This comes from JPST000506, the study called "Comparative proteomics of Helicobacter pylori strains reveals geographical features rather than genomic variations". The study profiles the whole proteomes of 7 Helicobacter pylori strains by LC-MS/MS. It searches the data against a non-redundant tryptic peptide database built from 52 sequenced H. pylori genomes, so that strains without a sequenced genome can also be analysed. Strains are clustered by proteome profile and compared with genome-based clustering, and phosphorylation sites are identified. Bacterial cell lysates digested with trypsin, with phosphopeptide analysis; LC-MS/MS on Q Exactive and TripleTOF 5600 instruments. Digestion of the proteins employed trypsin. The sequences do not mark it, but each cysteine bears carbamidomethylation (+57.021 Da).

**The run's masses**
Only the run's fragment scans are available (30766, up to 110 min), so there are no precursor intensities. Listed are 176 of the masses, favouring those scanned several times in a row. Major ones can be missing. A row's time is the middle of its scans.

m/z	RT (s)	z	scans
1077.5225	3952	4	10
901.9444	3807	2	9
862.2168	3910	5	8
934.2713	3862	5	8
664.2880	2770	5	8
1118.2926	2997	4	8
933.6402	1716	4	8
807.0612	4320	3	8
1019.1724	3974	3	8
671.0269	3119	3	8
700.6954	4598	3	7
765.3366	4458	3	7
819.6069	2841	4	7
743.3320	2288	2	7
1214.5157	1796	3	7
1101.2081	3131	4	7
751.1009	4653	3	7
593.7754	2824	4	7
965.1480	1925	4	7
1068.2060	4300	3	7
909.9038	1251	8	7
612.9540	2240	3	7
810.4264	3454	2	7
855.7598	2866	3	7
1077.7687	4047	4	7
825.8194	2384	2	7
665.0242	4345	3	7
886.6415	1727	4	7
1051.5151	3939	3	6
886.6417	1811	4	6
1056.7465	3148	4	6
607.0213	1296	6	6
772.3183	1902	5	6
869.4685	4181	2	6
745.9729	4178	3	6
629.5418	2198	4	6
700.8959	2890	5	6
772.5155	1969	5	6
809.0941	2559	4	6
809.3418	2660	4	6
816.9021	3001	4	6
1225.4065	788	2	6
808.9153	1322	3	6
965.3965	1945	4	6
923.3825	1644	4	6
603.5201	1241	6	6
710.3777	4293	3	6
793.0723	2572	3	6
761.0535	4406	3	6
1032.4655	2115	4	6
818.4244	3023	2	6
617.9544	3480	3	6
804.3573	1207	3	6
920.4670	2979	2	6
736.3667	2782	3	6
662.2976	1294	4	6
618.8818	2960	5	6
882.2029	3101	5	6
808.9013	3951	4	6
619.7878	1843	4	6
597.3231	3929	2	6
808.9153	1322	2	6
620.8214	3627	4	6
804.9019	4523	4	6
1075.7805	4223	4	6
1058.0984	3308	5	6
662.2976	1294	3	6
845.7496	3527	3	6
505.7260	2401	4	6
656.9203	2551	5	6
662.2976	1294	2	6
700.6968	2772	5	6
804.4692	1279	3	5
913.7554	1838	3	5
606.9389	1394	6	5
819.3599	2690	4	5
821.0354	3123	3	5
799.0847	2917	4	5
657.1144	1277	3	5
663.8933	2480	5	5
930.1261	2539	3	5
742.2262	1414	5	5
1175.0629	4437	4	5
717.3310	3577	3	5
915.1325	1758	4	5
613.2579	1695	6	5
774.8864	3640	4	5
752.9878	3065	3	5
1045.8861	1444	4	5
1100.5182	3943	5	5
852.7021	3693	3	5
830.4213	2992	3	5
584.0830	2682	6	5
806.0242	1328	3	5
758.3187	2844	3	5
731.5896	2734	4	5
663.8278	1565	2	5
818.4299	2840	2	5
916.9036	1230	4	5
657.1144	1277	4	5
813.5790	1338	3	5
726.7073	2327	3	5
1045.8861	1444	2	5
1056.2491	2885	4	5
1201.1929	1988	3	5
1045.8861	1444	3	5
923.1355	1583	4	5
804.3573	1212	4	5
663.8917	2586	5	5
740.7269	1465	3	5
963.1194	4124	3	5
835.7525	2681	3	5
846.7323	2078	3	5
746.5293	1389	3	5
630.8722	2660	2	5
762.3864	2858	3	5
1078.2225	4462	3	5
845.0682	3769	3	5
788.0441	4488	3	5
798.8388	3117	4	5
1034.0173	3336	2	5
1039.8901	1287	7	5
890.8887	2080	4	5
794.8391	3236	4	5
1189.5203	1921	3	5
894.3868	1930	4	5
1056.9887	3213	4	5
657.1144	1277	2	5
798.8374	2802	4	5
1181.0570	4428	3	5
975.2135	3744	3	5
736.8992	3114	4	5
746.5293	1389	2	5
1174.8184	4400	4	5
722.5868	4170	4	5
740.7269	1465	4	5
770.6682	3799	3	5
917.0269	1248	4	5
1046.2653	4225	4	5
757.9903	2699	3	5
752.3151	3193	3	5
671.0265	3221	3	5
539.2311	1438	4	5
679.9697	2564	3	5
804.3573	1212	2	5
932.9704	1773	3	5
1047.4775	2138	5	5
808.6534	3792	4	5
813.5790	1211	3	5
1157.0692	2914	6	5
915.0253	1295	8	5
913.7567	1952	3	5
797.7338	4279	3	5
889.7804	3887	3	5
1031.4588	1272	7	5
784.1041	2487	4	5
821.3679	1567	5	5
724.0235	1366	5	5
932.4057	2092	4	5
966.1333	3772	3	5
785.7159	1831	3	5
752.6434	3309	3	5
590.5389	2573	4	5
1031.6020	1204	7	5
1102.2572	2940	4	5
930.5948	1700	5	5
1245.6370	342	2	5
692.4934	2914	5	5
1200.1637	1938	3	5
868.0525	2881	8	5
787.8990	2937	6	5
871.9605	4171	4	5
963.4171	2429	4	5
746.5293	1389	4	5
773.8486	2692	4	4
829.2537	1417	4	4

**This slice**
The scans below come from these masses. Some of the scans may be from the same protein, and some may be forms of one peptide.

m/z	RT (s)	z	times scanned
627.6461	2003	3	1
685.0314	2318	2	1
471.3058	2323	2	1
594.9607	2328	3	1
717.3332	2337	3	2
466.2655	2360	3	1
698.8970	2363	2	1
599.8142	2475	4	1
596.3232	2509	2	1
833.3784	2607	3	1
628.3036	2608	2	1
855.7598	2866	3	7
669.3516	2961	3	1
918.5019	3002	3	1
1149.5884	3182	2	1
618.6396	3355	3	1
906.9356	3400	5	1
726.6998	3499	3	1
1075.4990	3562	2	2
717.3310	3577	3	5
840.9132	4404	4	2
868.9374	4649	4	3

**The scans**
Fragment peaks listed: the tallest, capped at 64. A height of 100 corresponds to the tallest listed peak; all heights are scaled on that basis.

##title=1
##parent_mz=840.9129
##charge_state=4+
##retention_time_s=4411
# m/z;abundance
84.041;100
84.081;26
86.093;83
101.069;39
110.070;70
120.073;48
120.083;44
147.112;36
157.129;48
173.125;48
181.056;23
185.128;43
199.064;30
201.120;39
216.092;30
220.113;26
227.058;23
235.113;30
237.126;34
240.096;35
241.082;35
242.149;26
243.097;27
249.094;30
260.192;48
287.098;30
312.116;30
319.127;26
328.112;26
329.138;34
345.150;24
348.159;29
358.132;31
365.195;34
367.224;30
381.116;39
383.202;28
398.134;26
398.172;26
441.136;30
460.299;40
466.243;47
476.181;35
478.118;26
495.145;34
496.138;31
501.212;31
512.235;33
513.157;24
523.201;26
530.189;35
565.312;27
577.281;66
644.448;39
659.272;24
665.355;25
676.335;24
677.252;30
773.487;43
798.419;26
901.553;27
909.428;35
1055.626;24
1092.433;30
Match: DGNQDFQESAIQSLQHVSEQAM[Oxidation]QEAISLIK
Reliability: 90%
Also possible: none close
Protein: Uncharacterized protein (AA973_07015, A0A1A9HA58)
Identified fragments: 147.112 is y(1), 260.192 is y(2), 460.299 is y(4), 644.448 is y(6), 773.487 is y(7), 901.553 is y(8), 287.098 is b(3), 530.189 is b(5), 677.252 is b(6), 1092.433 is b(10), 1055.626 is y(10)-CH4SO, 398.134 is b(4)-NH3, 513.157 is b(5)-NH3, 358.132 is internal-NQD, 365.195 is internal-QHV, 466.243 is internal-SLQH, 476.181 is internal-EQAM[Oxidation], 84.081 is immonium K-NH3, 101.069 is immonium Q, 110.070 is immonium H, 120.083 is immonium F

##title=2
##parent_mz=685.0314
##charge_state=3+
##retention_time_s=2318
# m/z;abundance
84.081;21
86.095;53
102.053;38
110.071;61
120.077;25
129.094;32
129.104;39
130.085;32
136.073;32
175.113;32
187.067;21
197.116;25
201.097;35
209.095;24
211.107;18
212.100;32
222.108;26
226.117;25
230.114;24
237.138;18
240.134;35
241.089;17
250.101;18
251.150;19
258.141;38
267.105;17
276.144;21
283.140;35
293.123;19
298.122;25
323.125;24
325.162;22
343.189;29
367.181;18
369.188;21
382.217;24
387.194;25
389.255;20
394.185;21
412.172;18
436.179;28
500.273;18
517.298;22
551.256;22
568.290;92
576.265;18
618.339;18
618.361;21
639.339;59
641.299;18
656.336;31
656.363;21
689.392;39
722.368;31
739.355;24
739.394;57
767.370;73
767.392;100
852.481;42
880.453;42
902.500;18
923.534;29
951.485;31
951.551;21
Match: RPQADAQLAAENVATQLEK
Reliability: 99%
Also possible: none close
Protein: Small ribosomal subunit protein uS3 (rpsC, Q9ZJR9)
Identified fragments: 389.255 is y(3), 517.298 is y(4), 618.339 is y(5), 689.392 is y(6), 902.500 is y(8), 382.217 is b(3), 568.290 is b(5), 639.339 is b(6), 767.370 is b(7), 880.453 is b(8), 951.485 is b(9), 129.104 is y(1)-H2O, 130.085 is y(1)-NH3, 258.141 is y(2)-H2O, 500.273 is y(4)-NH3, 237.138 is b(2)-NH3, 551.256 is b(5)-NH3, 739.394 is a(7), 852.481 is a(8), 84.081 is immonium K-NH3, 86.095 is immonium L/I, 102.053 is immonium E

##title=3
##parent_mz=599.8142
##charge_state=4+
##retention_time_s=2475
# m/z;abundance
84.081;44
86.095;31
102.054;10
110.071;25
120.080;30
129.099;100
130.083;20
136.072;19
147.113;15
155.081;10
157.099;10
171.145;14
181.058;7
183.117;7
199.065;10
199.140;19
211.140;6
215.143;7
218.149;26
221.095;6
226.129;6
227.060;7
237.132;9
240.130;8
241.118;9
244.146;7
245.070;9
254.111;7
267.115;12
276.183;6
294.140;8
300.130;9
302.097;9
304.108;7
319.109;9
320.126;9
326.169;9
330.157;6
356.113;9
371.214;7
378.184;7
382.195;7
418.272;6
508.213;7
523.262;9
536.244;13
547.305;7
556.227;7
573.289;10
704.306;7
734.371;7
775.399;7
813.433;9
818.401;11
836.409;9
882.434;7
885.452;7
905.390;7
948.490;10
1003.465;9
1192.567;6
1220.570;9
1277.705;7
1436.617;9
Match: GVVVFKEDEYPRDTTLESLAK
Reliability: 90%
Also possible: none close
Protein: Acetyl-CoA C-acetyltransferase (EC547_00050, A0AB37V1Y6)
Identified fragments: 147.113 is y(1), 218.149 is y(2), 418.272 is y(4), 547.305 is y(5), 157.099 is b(2), 818.401 is b(14)²⁺, 130.083 is y(1)-NH3, 371.214 is b(7)-H2O²⁺, 129.099 is a(2), 84.081 is immonium K-NH3, 86.095 is immonium L/I, 102.054 is immonium E, 120.080 is immonium F

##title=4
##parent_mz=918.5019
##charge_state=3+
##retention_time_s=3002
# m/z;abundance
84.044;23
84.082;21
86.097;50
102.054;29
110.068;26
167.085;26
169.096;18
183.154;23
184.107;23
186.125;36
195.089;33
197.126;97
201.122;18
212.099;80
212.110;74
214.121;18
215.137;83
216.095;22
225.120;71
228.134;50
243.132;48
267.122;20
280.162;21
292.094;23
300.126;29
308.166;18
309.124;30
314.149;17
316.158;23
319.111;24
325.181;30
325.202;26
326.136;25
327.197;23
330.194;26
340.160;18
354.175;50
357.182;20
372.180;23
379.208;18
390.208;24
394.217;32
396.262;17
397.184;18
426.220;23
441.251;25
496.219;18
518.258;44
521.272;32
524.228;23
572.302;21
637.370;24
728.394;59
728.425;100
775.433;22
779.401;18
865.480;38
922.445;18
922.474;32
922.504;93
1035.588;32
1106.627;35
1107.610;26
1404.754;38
Match: ELELNPNIVNVNGGAIAIGHPIGASGAR
Reliability: 90%
Also possible: none close
Protein: Acetyl-CoA C-acetyltransferase (EC547_00050, A0AB37V1Y6)
Identified fragments: 390.208 is y(4), 518.258 is y(6), 728.394 is y(8), 865.480 is y(9), 922.474 is y(10), 1035.588 is y(11), 1106.627 is y(12), 1404.754 is y(16), 243.132 is b(2), 372.180 is b(3), 637.370 is y(14)-NH3²⁺, 225.120 is b(2)-H2O, 354.175 is b(3)-H2O, 102.054 is a(1), 215.137 is a(2), 216.095 is internal-GAS, 300.126 is internal-NGGA, 308.166 is internal-IGH, 325.181 is internal-LNP, 327.197 is internal-NIV, 379.208 is internal-AIGH, 441.251 is internal-NIVN, 84.044 is immonium E-H2O, 86.097 is immonium L/I, 110.068 is immonium H

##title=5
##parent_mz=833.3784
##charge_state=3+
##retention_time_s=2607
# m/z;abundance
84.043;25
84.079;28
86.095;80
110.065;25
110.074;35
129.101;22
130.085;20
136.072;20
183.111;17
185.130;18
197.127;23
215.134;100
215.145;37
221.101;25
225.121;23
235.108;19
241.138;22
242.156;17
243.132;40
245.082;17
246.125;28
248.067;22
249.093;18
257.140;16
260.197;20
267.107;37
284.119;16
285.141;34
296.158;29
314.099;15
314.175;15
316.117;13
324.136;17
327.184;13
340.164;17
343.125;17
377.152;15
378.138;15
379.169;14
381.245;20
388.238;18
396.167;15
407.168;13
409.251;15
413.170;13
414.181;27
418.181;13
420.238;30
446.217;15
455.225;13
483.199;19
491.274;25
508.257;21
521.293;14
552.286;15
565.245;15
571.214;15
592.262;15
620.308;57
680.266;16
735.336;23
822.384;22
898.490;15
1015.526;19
Match: ELALLQEHFSCTSCSDEACLK
Reliability: 90%
Also possible: none close
Protein: a variant or close relative of Threonine synthase (thrC, O24924)
Identified fragments: 260.197 is y(2), 420.238 is y(3), 491.274 is y(4), 620.308 is y(5), 735.336 is y(6), 822.384 is y(7), 243.132 is b(2), 314.175 is b(3), 129.101 is y(1)-H2O, 130.085 is y(1)-NH3, 483.199 is y(8)-NH3²⁺, 225.121 is b(2)-H2O, 296.158 is b(3)-H2O, 409.251 is b(4)-H2O, 215.134 is a(2), 316.117 is internal-DEA, 396.167 is internal-EHF-H2O, 414.181 is internal-EHF, 508.257 is internal-LQEH, 84.043 is immonium E-H2O, 84.079 is immonium K-NH3, 86.095 is immonium L/I, 110.074 is immonium H

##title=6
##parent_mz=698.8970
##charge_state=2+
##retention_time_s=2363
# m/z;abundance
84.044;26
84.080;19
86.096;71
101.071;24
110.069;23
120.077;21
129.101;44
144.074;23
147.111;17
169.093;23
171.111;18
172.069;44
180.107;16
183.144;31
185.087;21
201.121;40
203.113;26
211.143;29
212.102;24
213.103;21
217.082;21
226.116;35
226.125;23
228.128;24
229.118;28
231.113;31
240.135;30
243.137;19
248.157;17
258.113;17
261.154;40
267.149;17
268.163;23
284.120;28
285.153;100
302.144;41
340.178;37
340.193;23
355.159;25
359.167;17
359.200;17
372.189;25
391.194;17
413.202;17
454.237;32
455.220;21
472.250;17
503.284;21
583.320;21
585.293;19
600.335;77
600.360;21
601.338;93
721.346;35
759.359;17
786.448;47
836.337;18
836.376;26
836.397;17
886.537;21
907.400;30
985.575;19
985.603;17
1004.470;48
Match: NGLQVVSVPLENK
Reliability: 99%
Also possible: none close
Protein: Zinc protease PqqE (pqqE, O25656)
Identified fragments: 147.111 is y(1), 261.154 is y(2), 503.284 is y(4), 600.335 is y(5), 786.448 is y(7), 172.069 is b(2), 285.153 is b(3), 413.202 is b(4), 129.101 is y(1)-H2O, 372.189 is y(3)-H2O, 583.320 is y(5)-NH3, 267.149 is b(3)-H2O, 144.074 is a(2), 84.044 is immonium E-H2O, 84.080 is immonium K-NH3, 86.096 is immonium L/I, 101.071 is immonium Q

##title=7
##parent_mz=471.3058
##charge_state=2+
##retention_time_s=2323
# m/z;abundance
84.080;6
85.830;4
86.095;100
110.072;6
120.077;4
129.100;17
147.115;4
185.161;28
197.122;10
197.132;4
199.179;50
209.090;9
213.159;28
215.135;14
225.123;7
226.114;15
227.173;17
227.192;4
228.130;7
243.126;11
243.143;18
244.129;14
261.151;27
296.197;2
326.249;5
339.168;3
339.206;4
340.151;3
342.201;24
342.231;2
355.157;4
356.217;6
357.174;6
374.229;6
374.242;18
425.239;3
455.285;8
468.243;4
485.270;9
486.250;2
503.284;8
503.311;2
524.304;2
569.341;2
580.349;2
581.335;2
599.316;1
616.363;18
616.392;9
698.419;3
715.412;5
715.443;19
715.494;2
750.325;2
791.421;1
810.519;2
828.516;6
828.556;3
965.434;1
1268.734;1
Match: ILVIELNK
Reliability: 99%
Also possible: none close
Protein: 2-oxoglutarate synthase subunit alpha (F7218_05775, A0A7K1P0Y5)
Identified fragments: 147.115 is y(1), 261.151 is y(2), 374.242 is y(3), 503.284 is y(4), 616.363 is y(5), 715.443 is y(6), 828.516 is y(7), 227.173 is b(2), 326.249 is b(3), 129.100 is y(1)-H2O, 244.129 is y(2)-NH3, 485.270 is y(4)-H2O, 486.250 is y(4)-NH3, 243.143 is y(4)-H2O²⁺, 698.419 is y(6)-NH3, 810.519 is y(7)-H2O, 199.179 is a(2), 213.159 is internal-LV, 339.168 is internal-ELN-H2O, 342.201 is internal-VIE, 356.217 is internal-IEL, 357.174 is internal-ELN, 455.285 is internal-LVIE, 84.080 is immonium K-NH3, 86.095 is immonium L/I

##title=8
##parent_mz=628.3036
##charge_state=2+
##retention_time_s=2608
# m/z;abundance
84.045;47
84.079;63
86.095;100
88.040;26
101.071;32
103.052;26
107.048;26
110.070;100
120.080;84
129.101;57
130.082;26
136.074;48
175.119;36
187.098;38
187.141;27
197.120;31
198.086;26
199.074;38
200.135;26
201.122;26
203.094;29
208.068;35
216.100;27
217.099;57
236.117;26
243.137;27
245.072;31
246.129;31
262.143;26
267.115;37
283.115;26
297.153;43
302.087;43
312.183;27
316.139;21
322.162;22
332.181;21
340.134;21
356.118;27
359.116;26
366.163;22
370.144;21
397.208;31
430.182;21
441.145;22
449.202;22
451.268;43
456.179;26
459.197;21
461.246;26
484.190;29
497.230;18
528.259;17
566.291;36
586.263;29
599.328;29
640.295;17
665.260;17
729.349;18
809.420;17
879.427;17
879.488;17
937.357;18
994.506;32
Match: NFDEAIDYIR
Reliability: 99%
Also possible: none close
Protein: Alpha-(1,3)-fucosyltransferase (fucTa, Q9L8S4)
Identified fragments: 175.119 is y(1), 451.268 is y(3), 566.291 is y(4), 879.427 is y(7), 994.506 is y(8), 84.045 is immonium E-H2O, 86.095 is immonium L/I, 88.040 is immonium D, 120.080 is immonium F, 136.074 is immonium Y

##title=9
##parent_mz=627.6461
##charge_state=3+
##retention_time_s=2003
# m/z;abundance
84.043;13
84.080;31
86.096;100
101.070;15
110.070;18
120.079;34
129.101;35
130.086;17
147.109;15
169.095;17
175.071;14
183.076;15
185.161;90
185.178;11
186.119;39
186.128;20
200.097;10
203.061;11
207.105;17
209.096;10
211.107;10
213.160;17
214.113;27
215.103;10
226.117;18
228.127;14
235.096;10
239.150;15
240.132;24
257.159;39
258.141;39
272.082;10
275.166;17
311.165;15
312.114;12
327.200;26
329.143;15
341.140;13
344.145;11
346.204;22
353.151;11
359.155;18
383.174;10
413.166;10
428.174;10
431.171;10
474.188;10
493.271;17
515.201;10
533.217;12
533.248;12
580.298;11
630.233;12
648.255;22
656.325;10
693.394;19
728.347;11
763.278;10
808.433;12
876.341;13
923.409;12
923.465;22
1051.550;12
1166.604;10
Match: VINVDSSDKDDLSFAQK
Reliability: 99%
Also possible: none close
Protein: a variant or close relative of Neuraminyllactose-binding hemagglutinin (hpaA, Q48261)
Identified fragments: 147.109 is y(1), 275.166 is y(2), 346.204 is y(3), 493.271 is y(4), 580.298 is y(5), 693.394 is y(6), 808.433 is y(7), 923.465 is y(8), 1051.550 is y(9), 1166.604 is y(10), 728.347 is y(13)²⁺, 213.160 is b(2), 327.200 is b(3), 129.101 is y(1)-H2O, 130.086 is y(1)-NH3, 257.159 is y(2)-H2O, 258.141 is y(2)-NH3, 185.161 is a(2), 175.071 is internal-SS, 215.103 is internal-VD, 329.143 is internal-NVD, 344.145 is internal-DDL, 359.155 is internal-DKD, 431.171 is internal-DDLS, 474.188 is internal-DKDD, 84.043 is immonium Q-NH3, 84.080 is immonium K-NH3, 86.096 is immonium L/I, 101.070 is immonium Q, 120.079 is immonium F

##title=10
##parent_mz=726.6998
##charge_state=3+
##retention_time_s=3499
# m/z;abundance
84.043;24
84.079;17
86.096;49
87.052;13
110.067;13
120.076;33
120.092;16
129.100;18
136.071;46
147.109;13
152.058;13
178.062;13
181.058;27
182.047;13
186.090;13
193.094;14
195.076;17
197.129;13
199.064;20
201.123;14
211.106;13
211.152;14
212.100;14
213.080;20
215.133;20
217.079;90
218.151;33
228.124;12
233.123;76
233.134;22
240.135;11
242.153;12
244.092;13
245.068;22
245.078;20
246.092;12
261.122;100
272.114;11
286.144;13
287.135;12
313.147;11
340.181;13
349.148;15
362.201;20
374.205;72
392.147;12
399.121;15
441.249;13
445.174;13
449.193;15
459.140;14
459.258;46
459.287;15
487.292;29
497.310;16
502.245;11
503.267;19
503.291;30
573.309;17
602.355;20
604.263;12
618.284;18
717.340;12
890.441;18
Match: DEVPYLILETDCQVGDIAK
Reliability: 99%
Also possible: none close
Protein: Uncharacterized protein (Q9R7I2)
Identified fragments: 218.151 is y(2), 503.291 is y(5), 602.355 is y(6), 890.441 is y(8), 618.284 is y(11)²⁺, 245.078 is b(2), 604.263 is b(5), 717.340 is b(6), 129.100 is y(1)-H2O, 201.123 is y(2)-NH3, 217.079 is a(2), 286.144 is internal-GDI, 374.205 is internal-PYL, 487.292 is internal-PYLI, 84.043 is immonium E-H2O, 84.079 is immonium K-NH3, 86.096 is immonium L/I

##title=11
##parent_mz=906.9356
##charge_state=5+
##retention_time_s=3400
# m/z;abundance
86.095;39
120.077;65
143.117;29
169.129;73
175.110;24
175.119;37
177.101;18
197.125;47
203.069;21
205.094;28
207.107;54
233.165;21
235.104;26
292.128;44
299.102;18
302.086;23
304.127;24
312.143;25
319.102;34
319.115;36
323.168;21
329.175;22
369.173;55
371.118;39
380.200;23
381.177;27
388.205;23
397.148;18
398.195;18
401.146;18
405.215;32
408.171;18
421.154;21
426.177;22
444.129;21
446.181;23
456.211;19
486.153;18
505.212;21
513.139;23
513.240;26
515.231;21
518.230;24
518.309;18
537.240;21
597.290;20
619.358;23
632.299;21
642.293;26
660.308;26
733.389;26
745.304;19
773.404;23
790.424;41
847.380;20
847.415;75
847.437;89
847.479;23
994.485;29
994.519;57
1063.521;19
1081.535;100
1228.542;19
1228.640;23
Match: none found

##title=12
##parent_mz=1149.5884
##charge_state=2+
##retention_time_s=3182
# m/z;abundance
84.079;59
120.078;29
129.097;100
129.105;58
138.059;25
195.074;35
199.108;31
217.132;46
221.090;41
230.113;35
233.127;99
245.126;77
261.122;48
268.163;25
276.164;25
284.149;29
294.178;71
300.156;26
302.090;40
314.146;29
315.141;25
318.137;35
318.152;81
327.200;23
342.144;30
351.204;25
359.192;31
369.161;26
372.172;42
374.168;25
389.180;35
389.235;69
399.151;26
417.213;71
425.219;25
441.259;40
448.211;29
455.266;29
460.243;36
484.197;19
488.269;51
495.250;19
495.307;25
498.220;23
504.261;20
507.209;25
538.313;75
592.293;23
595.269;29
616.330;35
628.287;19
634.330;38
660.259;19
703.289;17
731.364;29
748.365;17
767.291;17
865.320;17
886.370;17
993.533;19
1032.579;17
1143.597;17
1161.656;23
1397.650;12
Match: DYKPYGVAQDEPAVLNPFFK
Reliability: 90%
Also possible: none close
Protein: 2-oxoglutarate synthase subunit alpha (F7218_05775, A0A7K1P0Y5)
Identified fragments: 294.178 is y(2), 441.259 is y(3), 538.313 is y(4), 1032.579 is y(9), 1161.656 is y(10), 504.261 is b(4), 129.105 is y(1)-H2O, 389.180 is b(3)-H2O, 120.078 is immonium F

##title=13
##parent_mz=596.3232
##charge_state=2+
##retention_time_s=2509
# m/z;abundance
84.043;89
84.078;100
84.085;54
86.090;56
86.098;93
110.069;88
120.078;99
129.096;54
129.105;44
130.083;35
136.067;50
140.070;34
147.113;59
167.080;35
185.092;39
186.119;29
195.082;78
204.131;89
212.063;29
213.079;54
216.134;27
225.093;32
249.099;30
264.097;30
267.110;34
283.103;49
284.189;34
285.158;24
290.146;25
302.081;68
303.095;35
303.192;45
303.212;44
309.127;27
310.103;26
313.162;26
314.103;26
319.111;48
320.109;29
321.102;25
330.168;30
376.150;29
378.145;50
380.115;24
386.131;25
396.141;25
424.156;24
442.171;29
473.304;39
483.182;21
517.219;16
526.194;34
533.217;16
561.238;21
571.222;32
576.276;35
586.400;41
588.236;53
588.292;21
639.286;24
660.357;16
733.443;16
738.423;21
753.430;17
Match: ETNNFLGIVGK
Reliability: 99%
Also possible: none close
Protein: TRL-like family protein (HG562_04755, A0AAE7TQZ6)
Identified fragments: 147.113 is y(1), 204.131 is y(2), 303.212 is y(3), 473.304 is y(5), 586.400 is y(6), 733.443 is y(7), 129.105 is y(1)-H2O, 130.083 is y(1)-NH3, 213.079 is b(2)-H2O, 442.171 is b(4)-NH3, 588.236 is b(5)-H2O, 84.043 is immonium E-H2O, 84.078 is immonium K-NH3, 86.098 is immonium L/I, 120.078 is immonium F

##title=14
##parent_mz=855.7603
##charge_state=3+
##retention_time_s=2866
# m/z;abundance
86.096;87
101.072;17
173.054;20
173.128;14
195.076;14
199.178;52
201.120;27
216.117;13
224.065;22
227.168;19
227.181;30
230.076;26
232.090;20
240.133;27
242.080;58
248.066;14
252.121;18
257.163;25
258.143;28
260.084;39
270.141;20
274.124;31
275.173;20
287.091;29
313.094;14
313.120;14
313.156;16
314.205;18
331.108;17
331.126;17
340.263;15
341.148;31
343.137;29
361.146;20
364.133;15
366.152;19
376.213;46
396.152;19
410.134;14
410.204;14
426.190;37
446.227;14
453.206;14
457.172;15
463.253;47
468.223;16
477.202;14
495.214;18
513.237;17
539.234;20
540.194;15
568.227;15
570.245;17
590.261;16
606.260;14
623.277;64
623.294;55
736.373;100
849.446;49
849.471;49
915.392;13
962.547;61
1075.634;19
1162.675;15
Match: DGSVTAGNSSGINDGASIIILCSTKK
Reliability: 90%
Also possible: none close
Protein: a variant or close relative of Acetyl-CoA C-acetyltransferase (EC547_00050, A0AB37V1Y6)
Identified fragments: 623.294 is y(5), 736.373 is y(6), 849.471 is y(7), 962.547 is y(8), 1075.634 is y(9), 1162.675 is y(10), 173.054 is b(2), 260.084 is b(3), 606.260 is y(5)-NH3, 242.080 is b(3)-H2O, 341.148 is b(4)-H2O, 513.237 is b(6)-H2O, 570.245 is b(7)-H2O, 915.392 is b(11)-H2O, 232.090 is a(3), 240.133 is internal-SGI-H2O, 258.143 is internal-SGI, 287.091 is internal-NDG, 314.205 is internal-SII, 343.137 is internal-LCS-H2O, 361.146 is internal-LCS, 477.202 is internal-CSTK, 86.096 is immonium L/I

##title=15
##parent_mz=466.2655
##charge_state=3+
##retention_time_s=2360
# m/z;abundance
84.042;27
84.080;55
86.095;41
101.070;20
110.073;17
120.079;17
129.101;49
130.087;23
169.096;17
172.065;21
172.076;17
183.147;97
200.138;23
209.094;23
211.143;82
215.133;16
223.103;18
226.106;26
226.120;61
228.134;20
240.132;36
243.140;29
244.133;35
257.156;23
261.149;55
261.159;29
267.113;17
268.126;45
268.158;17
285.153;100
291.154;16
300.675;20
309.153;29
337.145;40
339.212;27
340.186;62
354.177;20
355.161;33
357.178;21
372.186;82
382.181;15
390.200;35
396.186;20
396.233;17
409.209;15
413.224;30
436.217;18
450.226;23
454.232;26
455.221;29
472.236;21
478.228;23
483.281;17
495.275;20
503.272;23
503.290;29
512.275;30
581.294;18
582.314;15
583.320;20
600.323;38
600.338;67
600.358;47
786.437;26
Same neutral mass as scan 6, at another charge and at about the same time. Recurring here: that scan's b(3), y(2), y(4), y(5) and y(7).
Match: NGLQVVSVPLENK
Reliability: 99%
Also possible: none close
Protein: Zinc protease PqqE (pqqE, O25656)
Identified fragments: 261.159 is y(2), 390.200 is y(3), 503.290 is y(4), 600.338 is y(5), 300.675 is y(5)²⁺, 786.437 is y(7), 172.076 is b(2), 285.153 is b(3), 413.224 is b(4), 512.275 is b(5), 129.101 is y(1)-H2O, 130.087 is y(1)-NH3, 244.133 is y(2)-NH3, 372.186 is y(3)-H2O, 243.140 is y(4)-H2O²⁺, 582.314 is y(5)-H2O, 583.320 is y(5)-NH3, 268.126 is b(3)-NH3, 396.186 is b(4)-NH3, 495.275 is b(5)-NH3, 257.156 is a(3), 340.186 is internal-PLE, 357.178 is internal-LEN, 454.232 is internal-PLEN, 84.080 is immonium K-NH3, 86.095 is immonium L/I, 101.070 is immonium Q

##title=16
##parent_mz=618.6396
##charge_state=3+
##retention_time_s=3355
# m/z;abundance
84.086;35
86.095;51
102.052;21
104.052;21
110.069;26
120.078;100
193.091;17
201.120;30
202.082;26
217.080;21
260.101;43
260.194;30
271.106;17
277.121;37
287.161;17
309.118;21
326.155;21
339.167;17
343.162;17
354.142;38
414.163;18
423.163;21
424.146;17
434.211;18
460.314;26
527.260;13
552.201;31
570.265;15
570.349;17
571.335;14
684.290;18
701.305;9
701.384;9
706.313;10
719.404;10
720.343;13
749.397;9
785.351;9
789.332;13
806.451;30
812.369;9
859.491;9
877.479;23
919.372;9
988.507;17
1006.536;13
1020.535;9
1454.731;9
Match: EGANSEIFEASMQSLLK
Reliability: 90%
Also possible: none close
Protein: Glutathionylspermidine synthase family protein (F7218_00660, A0A7K1NCX4)
Identified fragments: 260.194 is y(2), 460.314 is y(4), 719.404 is y(6), 806.451 is y(7), 877.479 is y(8), 1006.536 is y(9), 701.305 is b(7), 570.349 is y(5)-H2O, 571.335 is y(5)-NH3, 701.384 is y(6)-H2O, 859.491 is y(8)-H2O, 988.507 is y(9)-H2O, 354.142 is b(4)-H2O, 684.290 is b(7)-NH3, 102.052 is a(1), 86.095 is immonium L/I, 104.052 is immonium M

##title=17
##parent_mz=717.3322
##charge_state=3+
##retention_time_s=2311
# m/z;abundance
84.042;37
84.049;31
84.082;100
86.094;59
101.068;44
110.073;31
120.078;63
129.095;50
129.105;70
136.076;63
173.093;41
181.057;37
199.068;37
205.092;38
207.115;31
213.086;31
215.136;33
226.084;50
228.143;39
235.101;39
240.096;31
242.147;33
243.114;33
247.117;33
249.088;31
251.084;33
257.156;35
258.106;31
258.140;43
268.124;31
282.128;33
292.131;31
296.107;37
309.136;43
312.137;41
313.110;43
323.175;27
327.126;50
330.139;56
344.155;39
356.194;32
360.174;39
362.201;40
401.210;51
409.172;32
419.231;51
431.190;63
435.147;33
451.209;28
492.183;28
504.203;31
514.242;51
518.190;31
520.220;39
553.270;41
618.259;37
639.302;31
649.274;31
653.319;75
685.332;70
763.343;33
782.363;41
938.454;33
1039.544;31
Match: TNQCYTLETTGVESFGSQK
Reliability: 90%
Also possible: none close
Protein: Uncharacterized protein (EGW01_01195, A0A3N5CIX2)
Identified fragments: 362.201 is y(3), 419.231 is y(4), 653.319 is y(6), 782.363 is y(7), 938.454 is y(9), 344.155 is b(3), 129.105 is y(1)-H2O, 257.156 is y(2)-H2O, 258.140 is y(2)-NH3, 173.093 is y(3)-NH3²⁺, 401.210 is y(4)-H2O, 199.068 is b(2)-NH3, 327.126 is b(3)-NH3, 292.131 is internal-SFG, 84.042 is immonium E-H2O, 84.082 is immonium K-NH3, 86.094 is immonium L/I, 101.068 is immonium Q, 120.078 is immonium F, 136.076 is immonium Y

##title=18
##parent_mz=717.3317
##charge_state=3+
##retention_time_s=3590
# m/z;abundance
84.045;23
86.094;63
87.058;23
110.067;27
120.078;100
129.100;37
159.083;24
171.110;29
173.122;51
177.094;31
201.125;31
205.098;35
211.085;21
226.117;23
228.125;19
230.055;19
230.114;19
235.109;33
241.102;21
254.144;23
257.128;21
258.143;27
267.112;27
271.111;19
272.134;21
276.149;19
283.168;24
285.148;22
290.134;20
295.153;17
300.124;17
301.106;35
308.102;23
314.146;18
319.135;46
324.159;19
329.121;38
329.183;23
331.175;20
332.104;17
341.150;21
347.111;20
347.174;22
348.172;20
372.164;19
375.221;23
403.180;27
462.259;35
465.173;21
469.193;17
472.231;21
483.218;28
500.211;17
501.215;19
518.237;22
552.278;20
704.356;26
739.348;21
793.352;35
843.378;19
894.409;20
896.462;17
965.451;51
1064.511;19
Match: ASCWSFFSLVATGNCSVEK
Reliability: 90%
Also possible: none close
Protein: TRL-like family protein (HG562_04755, A0AAE7TQZ6)
Identified fragments: 276.149 is y(2), 375.221 is y(3), 462.259 is y(4), 793.352 is y(7), 894.409 is y(8), 965.451 is y(9), 483.218 is y(9)²⁺, 1064.511 is y(10), 159.083 is b(2), 129.100 is y(1)-H2O, 258.143 is y(2)-H2O, 301.106 is b(3)-H2O, 230.114 is internal-ATG, 329.183 is internal-VATG, 332.104 is internal-GNC, 84.045 is immonium E-H2O, 86.094 is immonium L/I, 87.058 is immonium N, 120.078 is immonium F

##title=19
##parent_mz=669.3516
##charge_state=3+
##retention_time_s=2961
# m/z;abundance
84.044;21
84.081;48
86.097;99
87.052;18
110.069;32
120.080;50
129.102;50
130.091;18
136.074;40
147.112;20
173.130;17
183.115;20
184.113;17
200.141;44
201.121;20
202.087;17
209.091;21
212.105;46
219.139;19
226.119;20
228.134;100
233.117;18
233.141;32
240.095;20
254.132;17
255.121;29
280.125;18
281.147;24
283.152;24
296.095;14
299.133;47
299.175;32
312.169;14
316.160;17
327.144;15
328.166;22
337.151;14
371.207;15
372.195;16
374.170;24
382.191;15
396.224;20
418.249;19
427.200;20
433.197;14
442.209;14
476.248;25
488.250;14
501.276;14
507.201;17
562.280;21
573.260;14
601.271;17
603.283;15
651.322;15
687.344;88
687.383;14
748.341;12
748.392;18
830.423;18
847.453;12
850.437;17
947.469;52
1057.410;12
Match: NIAFSSINVIPYPNSQNK
Reliability: 90%
Also possible: none close
Protein: Flagellin deglycosylation protein (HK440_04875, A0AAE7AQX0)
Identified fragments: 147.112 is y(1), 476.248 is y(4), 687.344 is y(6), 850.437 is y(7), 947.469 is y(8), 228.134 is b(2), 299.175 is b(3), 847.453 is b(8), 129.102 is y(1)-H2O, 130.091 is y(1)-NH3, 371.207 is y(3)-H2O, 372.195 is y(3)-NH3, 573.260 is y(5)-NH3, 603.283 is b(6)-NH3, 830.423 is b(8)-NH3, 87.052 is a(1), 200.141 is a(2), 173.130 is internal-SI-CO, 183.115 is internal-SI-H2O, 184.113 is internal-PN-CO, 201.121 is internal-SI, 202.087 is internal-NS, 212.105 is internal-PN, 299.133 is internal-PNS, 427.200 is internal-PNSQ, 84.044 is immonium Q-NH3, 84.081 is immonium K-NH3, 86.097 is immonium L/I, 120.080 is immonium F, 136.074 is immonium Y

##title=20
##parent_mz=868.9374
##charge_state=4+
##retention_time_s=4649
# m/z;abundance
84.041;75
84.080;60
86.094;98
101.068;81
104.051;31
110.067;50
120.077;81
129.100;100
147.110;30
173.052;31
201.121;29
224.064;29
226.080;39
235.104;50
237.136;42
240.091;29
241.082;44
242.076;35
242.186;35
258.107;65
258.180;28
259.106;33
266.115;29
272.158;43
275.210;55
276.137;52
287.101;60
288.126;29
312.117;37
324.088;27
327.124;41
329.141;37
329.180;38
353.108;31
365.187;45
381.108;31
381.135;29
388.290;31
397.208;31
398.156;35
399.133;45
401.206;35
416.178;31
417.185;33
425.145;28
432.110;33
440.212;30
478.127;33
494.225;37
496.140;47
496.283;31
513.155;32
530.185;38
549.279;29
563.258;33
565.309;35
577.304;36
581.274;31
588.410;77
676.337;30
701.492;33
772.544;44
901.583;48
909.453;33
Compared with scan 1, the neutral mass is about 112.10 Da heavier. Recurring here: scan 1's b(3), b(5) and y(1).
Match: DGNQDFQESAIQSLQHVSEQAMQEAISLIKK
Reliability: 90%
Also possible: none close
Protein: Uncharacterized protein (AA973_07015, A0A1A9HA58)
Identified fragments: 147.110 is y(1), 275.210 is y(2), 388.290 is y(3), 588.410 is y(5), 701.492 is y(6), 772.544 is y(7), 258.180 is y(7)³⁺, 901.583 is y(8), 173.052 is b(2), 287.101 is b(3), 530.185 is b(5), 129.100 is y(1)-H2O, 513.155 is b(5)-NH3, 259.106 is a(3), 272.158 is internal-SAI, 329.141 is internal-EQA, 329.180 is internal-IQS, 401.206 is internal-ESAI, 416.178 is internal-QESA, 84.080 is immonium K-NH3, 86.094 is immonium L/I, 104.051 is immonium M

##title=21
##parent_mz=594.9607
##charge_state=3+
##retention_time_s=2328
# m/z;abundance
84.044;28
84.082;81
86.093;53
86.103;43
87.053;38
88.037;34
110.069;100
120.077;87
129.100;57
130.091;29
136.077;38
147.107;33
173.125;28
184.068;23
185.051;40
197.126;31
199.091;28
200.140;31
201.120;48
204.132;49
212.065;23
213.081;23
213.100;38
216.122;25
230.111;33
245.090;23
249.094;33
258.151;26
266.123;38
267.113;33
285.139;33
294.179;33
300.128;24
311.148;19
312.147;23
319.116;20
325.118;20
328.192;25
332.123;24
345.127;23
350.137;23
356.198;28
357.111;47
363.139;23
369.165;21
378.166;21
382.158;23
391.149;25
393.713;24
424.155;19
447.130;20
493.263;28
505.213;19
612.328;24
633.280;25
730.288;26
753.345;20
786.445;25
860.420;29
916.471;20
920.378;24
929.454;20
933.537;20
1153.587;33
Match: SNNNSIGYFHQNIFK
Reliability: 90%
Also possible: none close
Protein: Restriction endonuclease (B0X41_02130, A0AB36KDR6)
Identified fragments: 147.107 is y(1), 294.179 is y(2), 204.132 is y(3)²⁺, 786.445 is y(6), 393.713 is y(6)²⁺, 1153.587 is y(9), 129.100 is y(1)-H2O, 130.091 is y(1)-NH3, 916.471 is y(7)-NH3, 184.068 is b(2)-H2O, 185.051 is b(2)-NH3, 505.213 is internal-GYFH, 84.044 is immonium Q-NH3, 84.082 is immonium K-NH3, 86.093 is immonium L/I, 87.053 is immonium N, 110.069 is immonium H, 120.077 is immonium F, 136.077 is immonium Y

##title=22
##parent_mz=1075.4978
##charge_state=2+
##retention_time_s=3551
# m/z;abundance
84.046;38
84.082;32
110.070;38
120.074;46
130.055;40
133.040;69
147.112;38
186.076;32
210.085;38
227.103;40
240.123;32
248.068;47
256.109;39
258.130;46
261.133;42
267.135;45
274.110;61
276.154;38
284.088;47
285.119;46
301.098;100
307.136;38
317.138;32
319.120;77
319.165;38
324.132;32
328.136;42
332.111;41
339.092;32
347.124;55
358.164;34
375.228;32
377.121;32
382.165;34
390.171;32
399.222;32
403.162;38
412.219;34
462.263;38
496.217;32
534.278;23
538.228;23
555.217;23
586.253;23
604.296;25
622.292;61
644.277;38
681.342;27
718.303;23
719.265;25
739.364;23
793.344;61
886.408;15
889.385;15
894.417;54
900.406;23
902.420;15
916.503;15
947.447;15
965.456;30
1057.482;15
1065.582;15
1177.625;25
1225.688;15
The same neutral mass as scan 18, in a different charge state. Recurring here: that scan's y(2), y(3), y(4), y(7), y(8) and y(9).
Match: ASCWSFFSLVATGNCSVEK
Reliability: 99%
Also possible: none close
Protein: TRL-like family protein (HG562_04755, A0AAE7TQZ6)
Identified fragments: 147.112 is y(1), 276.154 is y(2), 375.228 is y(3), 462.263 is y(4), 622.292 is y(5), 793.344 is y(7), 894.417 is y(8), 965.456 is y(9), 1177.625 is y(11), 319.120 is b(3), 604.296 is y(5)-H2O, 718.303 is y(6)-H2O, 947.447 is y(9)-H2O, 301.098 is b(3)-H2O, 332.111 is internal-GNC, 84.046 is immonium E-H2O, 84.082 is immonium K-NH3

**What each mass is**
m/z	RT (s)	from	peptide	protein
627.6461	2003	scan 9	VINVDSSDKDDLSFAQK	a variant or close relative of hpaA
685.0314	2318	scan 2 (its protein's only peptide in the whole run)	RPQADAQLAAENVATQLEK	rpsC (rests on one peptide)
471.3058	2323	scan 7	ILVIELNK	2-oxoglutarate synthase subunit alpha (A0A7K1P0Y5)
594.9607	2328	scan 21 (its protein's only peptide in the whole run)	SNNNSIGYFHQNIFK	Restriction endonuclease (A0AB36KDR6) (rests on one peptide)
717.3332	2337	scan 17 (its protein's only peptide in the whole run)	TNQCYTLETTGVESFGSQK	Uncharacterized protein (A0A3N5CIX2) (rests on one peptide)
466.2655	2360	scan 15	NGLQVVSVPLENK	pqqE
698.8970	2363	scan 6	NGLQVVSVPLENK	pqqE
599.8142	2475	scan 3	GVVVFKEDEYPRDTTLESLAK	Acetyl-CoA C-acetyltransferase (A0AB37V1Y6)
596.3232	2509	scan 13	ETNNFLGIVGK	TRL-like family protein (A0AAE7TQZ6)
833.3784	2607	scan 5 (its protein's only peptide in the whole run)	ELALLQEHFSCTSCSDEACLK	a variant or close relative of thrC (rests on one peptide)
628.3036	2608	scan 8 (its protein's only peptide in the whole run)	NFDEAIDYIR	fucTa (rests on one peptide)
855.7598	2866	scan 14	DGSVTAGNSSGINDGASIIILCSTKK	a variant or close relative of Acetyl-CoA C-acetyltransferase (A0AB37V1Y6)
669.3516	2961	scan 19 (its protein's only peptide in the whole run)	NIAFSSINVIPYPNSQNK	Flagellin deglycosylation protein (A0AAE7AQX0) (rests on one peptide)
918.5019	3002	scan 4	ELELNPNIVNVNGGAIAIGHPIGASGAR	Acetyl-CoA C-acetyltransferase (A0AB37V1Y6)
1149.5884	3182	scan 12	DYKPYGVAQDEPAVLNPFFK	2-oxoglutarate synthase subunit alpha (A0A7K1P0Y5)
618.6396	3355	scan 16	EGANSEIFEASMQSLLK	Glutathionylspermidine synthase family protein (A0A7K1NCX4)
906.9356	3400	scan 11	not assigned	-
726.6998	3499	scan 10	DEVPYLILETDCQVGDIAK	Uncharacterized protein (Q9R7I2)
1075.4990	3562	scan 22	ASCWSFFSLVATGNCSVEK	TRL-like family protein (A0AAE7TQZ6)
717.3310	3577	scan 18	ASCWSFFSLVATGNCSVEK	TRL-like family protein (A0AAE7TQZ6)
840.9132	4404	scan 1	DGNQDFQESAIQSLQHVSEQAM[Oxidation]QEAISLIK	Uncharacterized protein (A0A1A9HA58)
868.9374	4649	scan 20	DGNQDFQESAIQSLQHVSEQAMQEAISLIKK	Uncharacterized protein (A0A1A9HA58)

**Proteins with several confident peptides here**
- Scans 1 and 20: 2 peptides of Uncharacterized protein (AA973_07015, A0A1A9HA58). These scans cover residues 183-213 of its 225 residues.
- Scans 3, 4 and 14: 3 peptides of Acetyl-CoA C-acetyltransferase (EC547_00050, A0AB37V1Y6) or of its close relatives.
- Scans 7 and 12: 2 peptides of 2-oxoglutarate synthase subunit alpha (F7218_05775, A0A7K1P0Y5). These scans cover residues 203-222 and 330-337 of its 375 residues.
- Scans 13, 18 and 22: 2 peptides of TRL-like family protein (HG562_04755, A0AAE7TQZ6). These scans cover residues 47-65 and 81-91 of its 99 residues.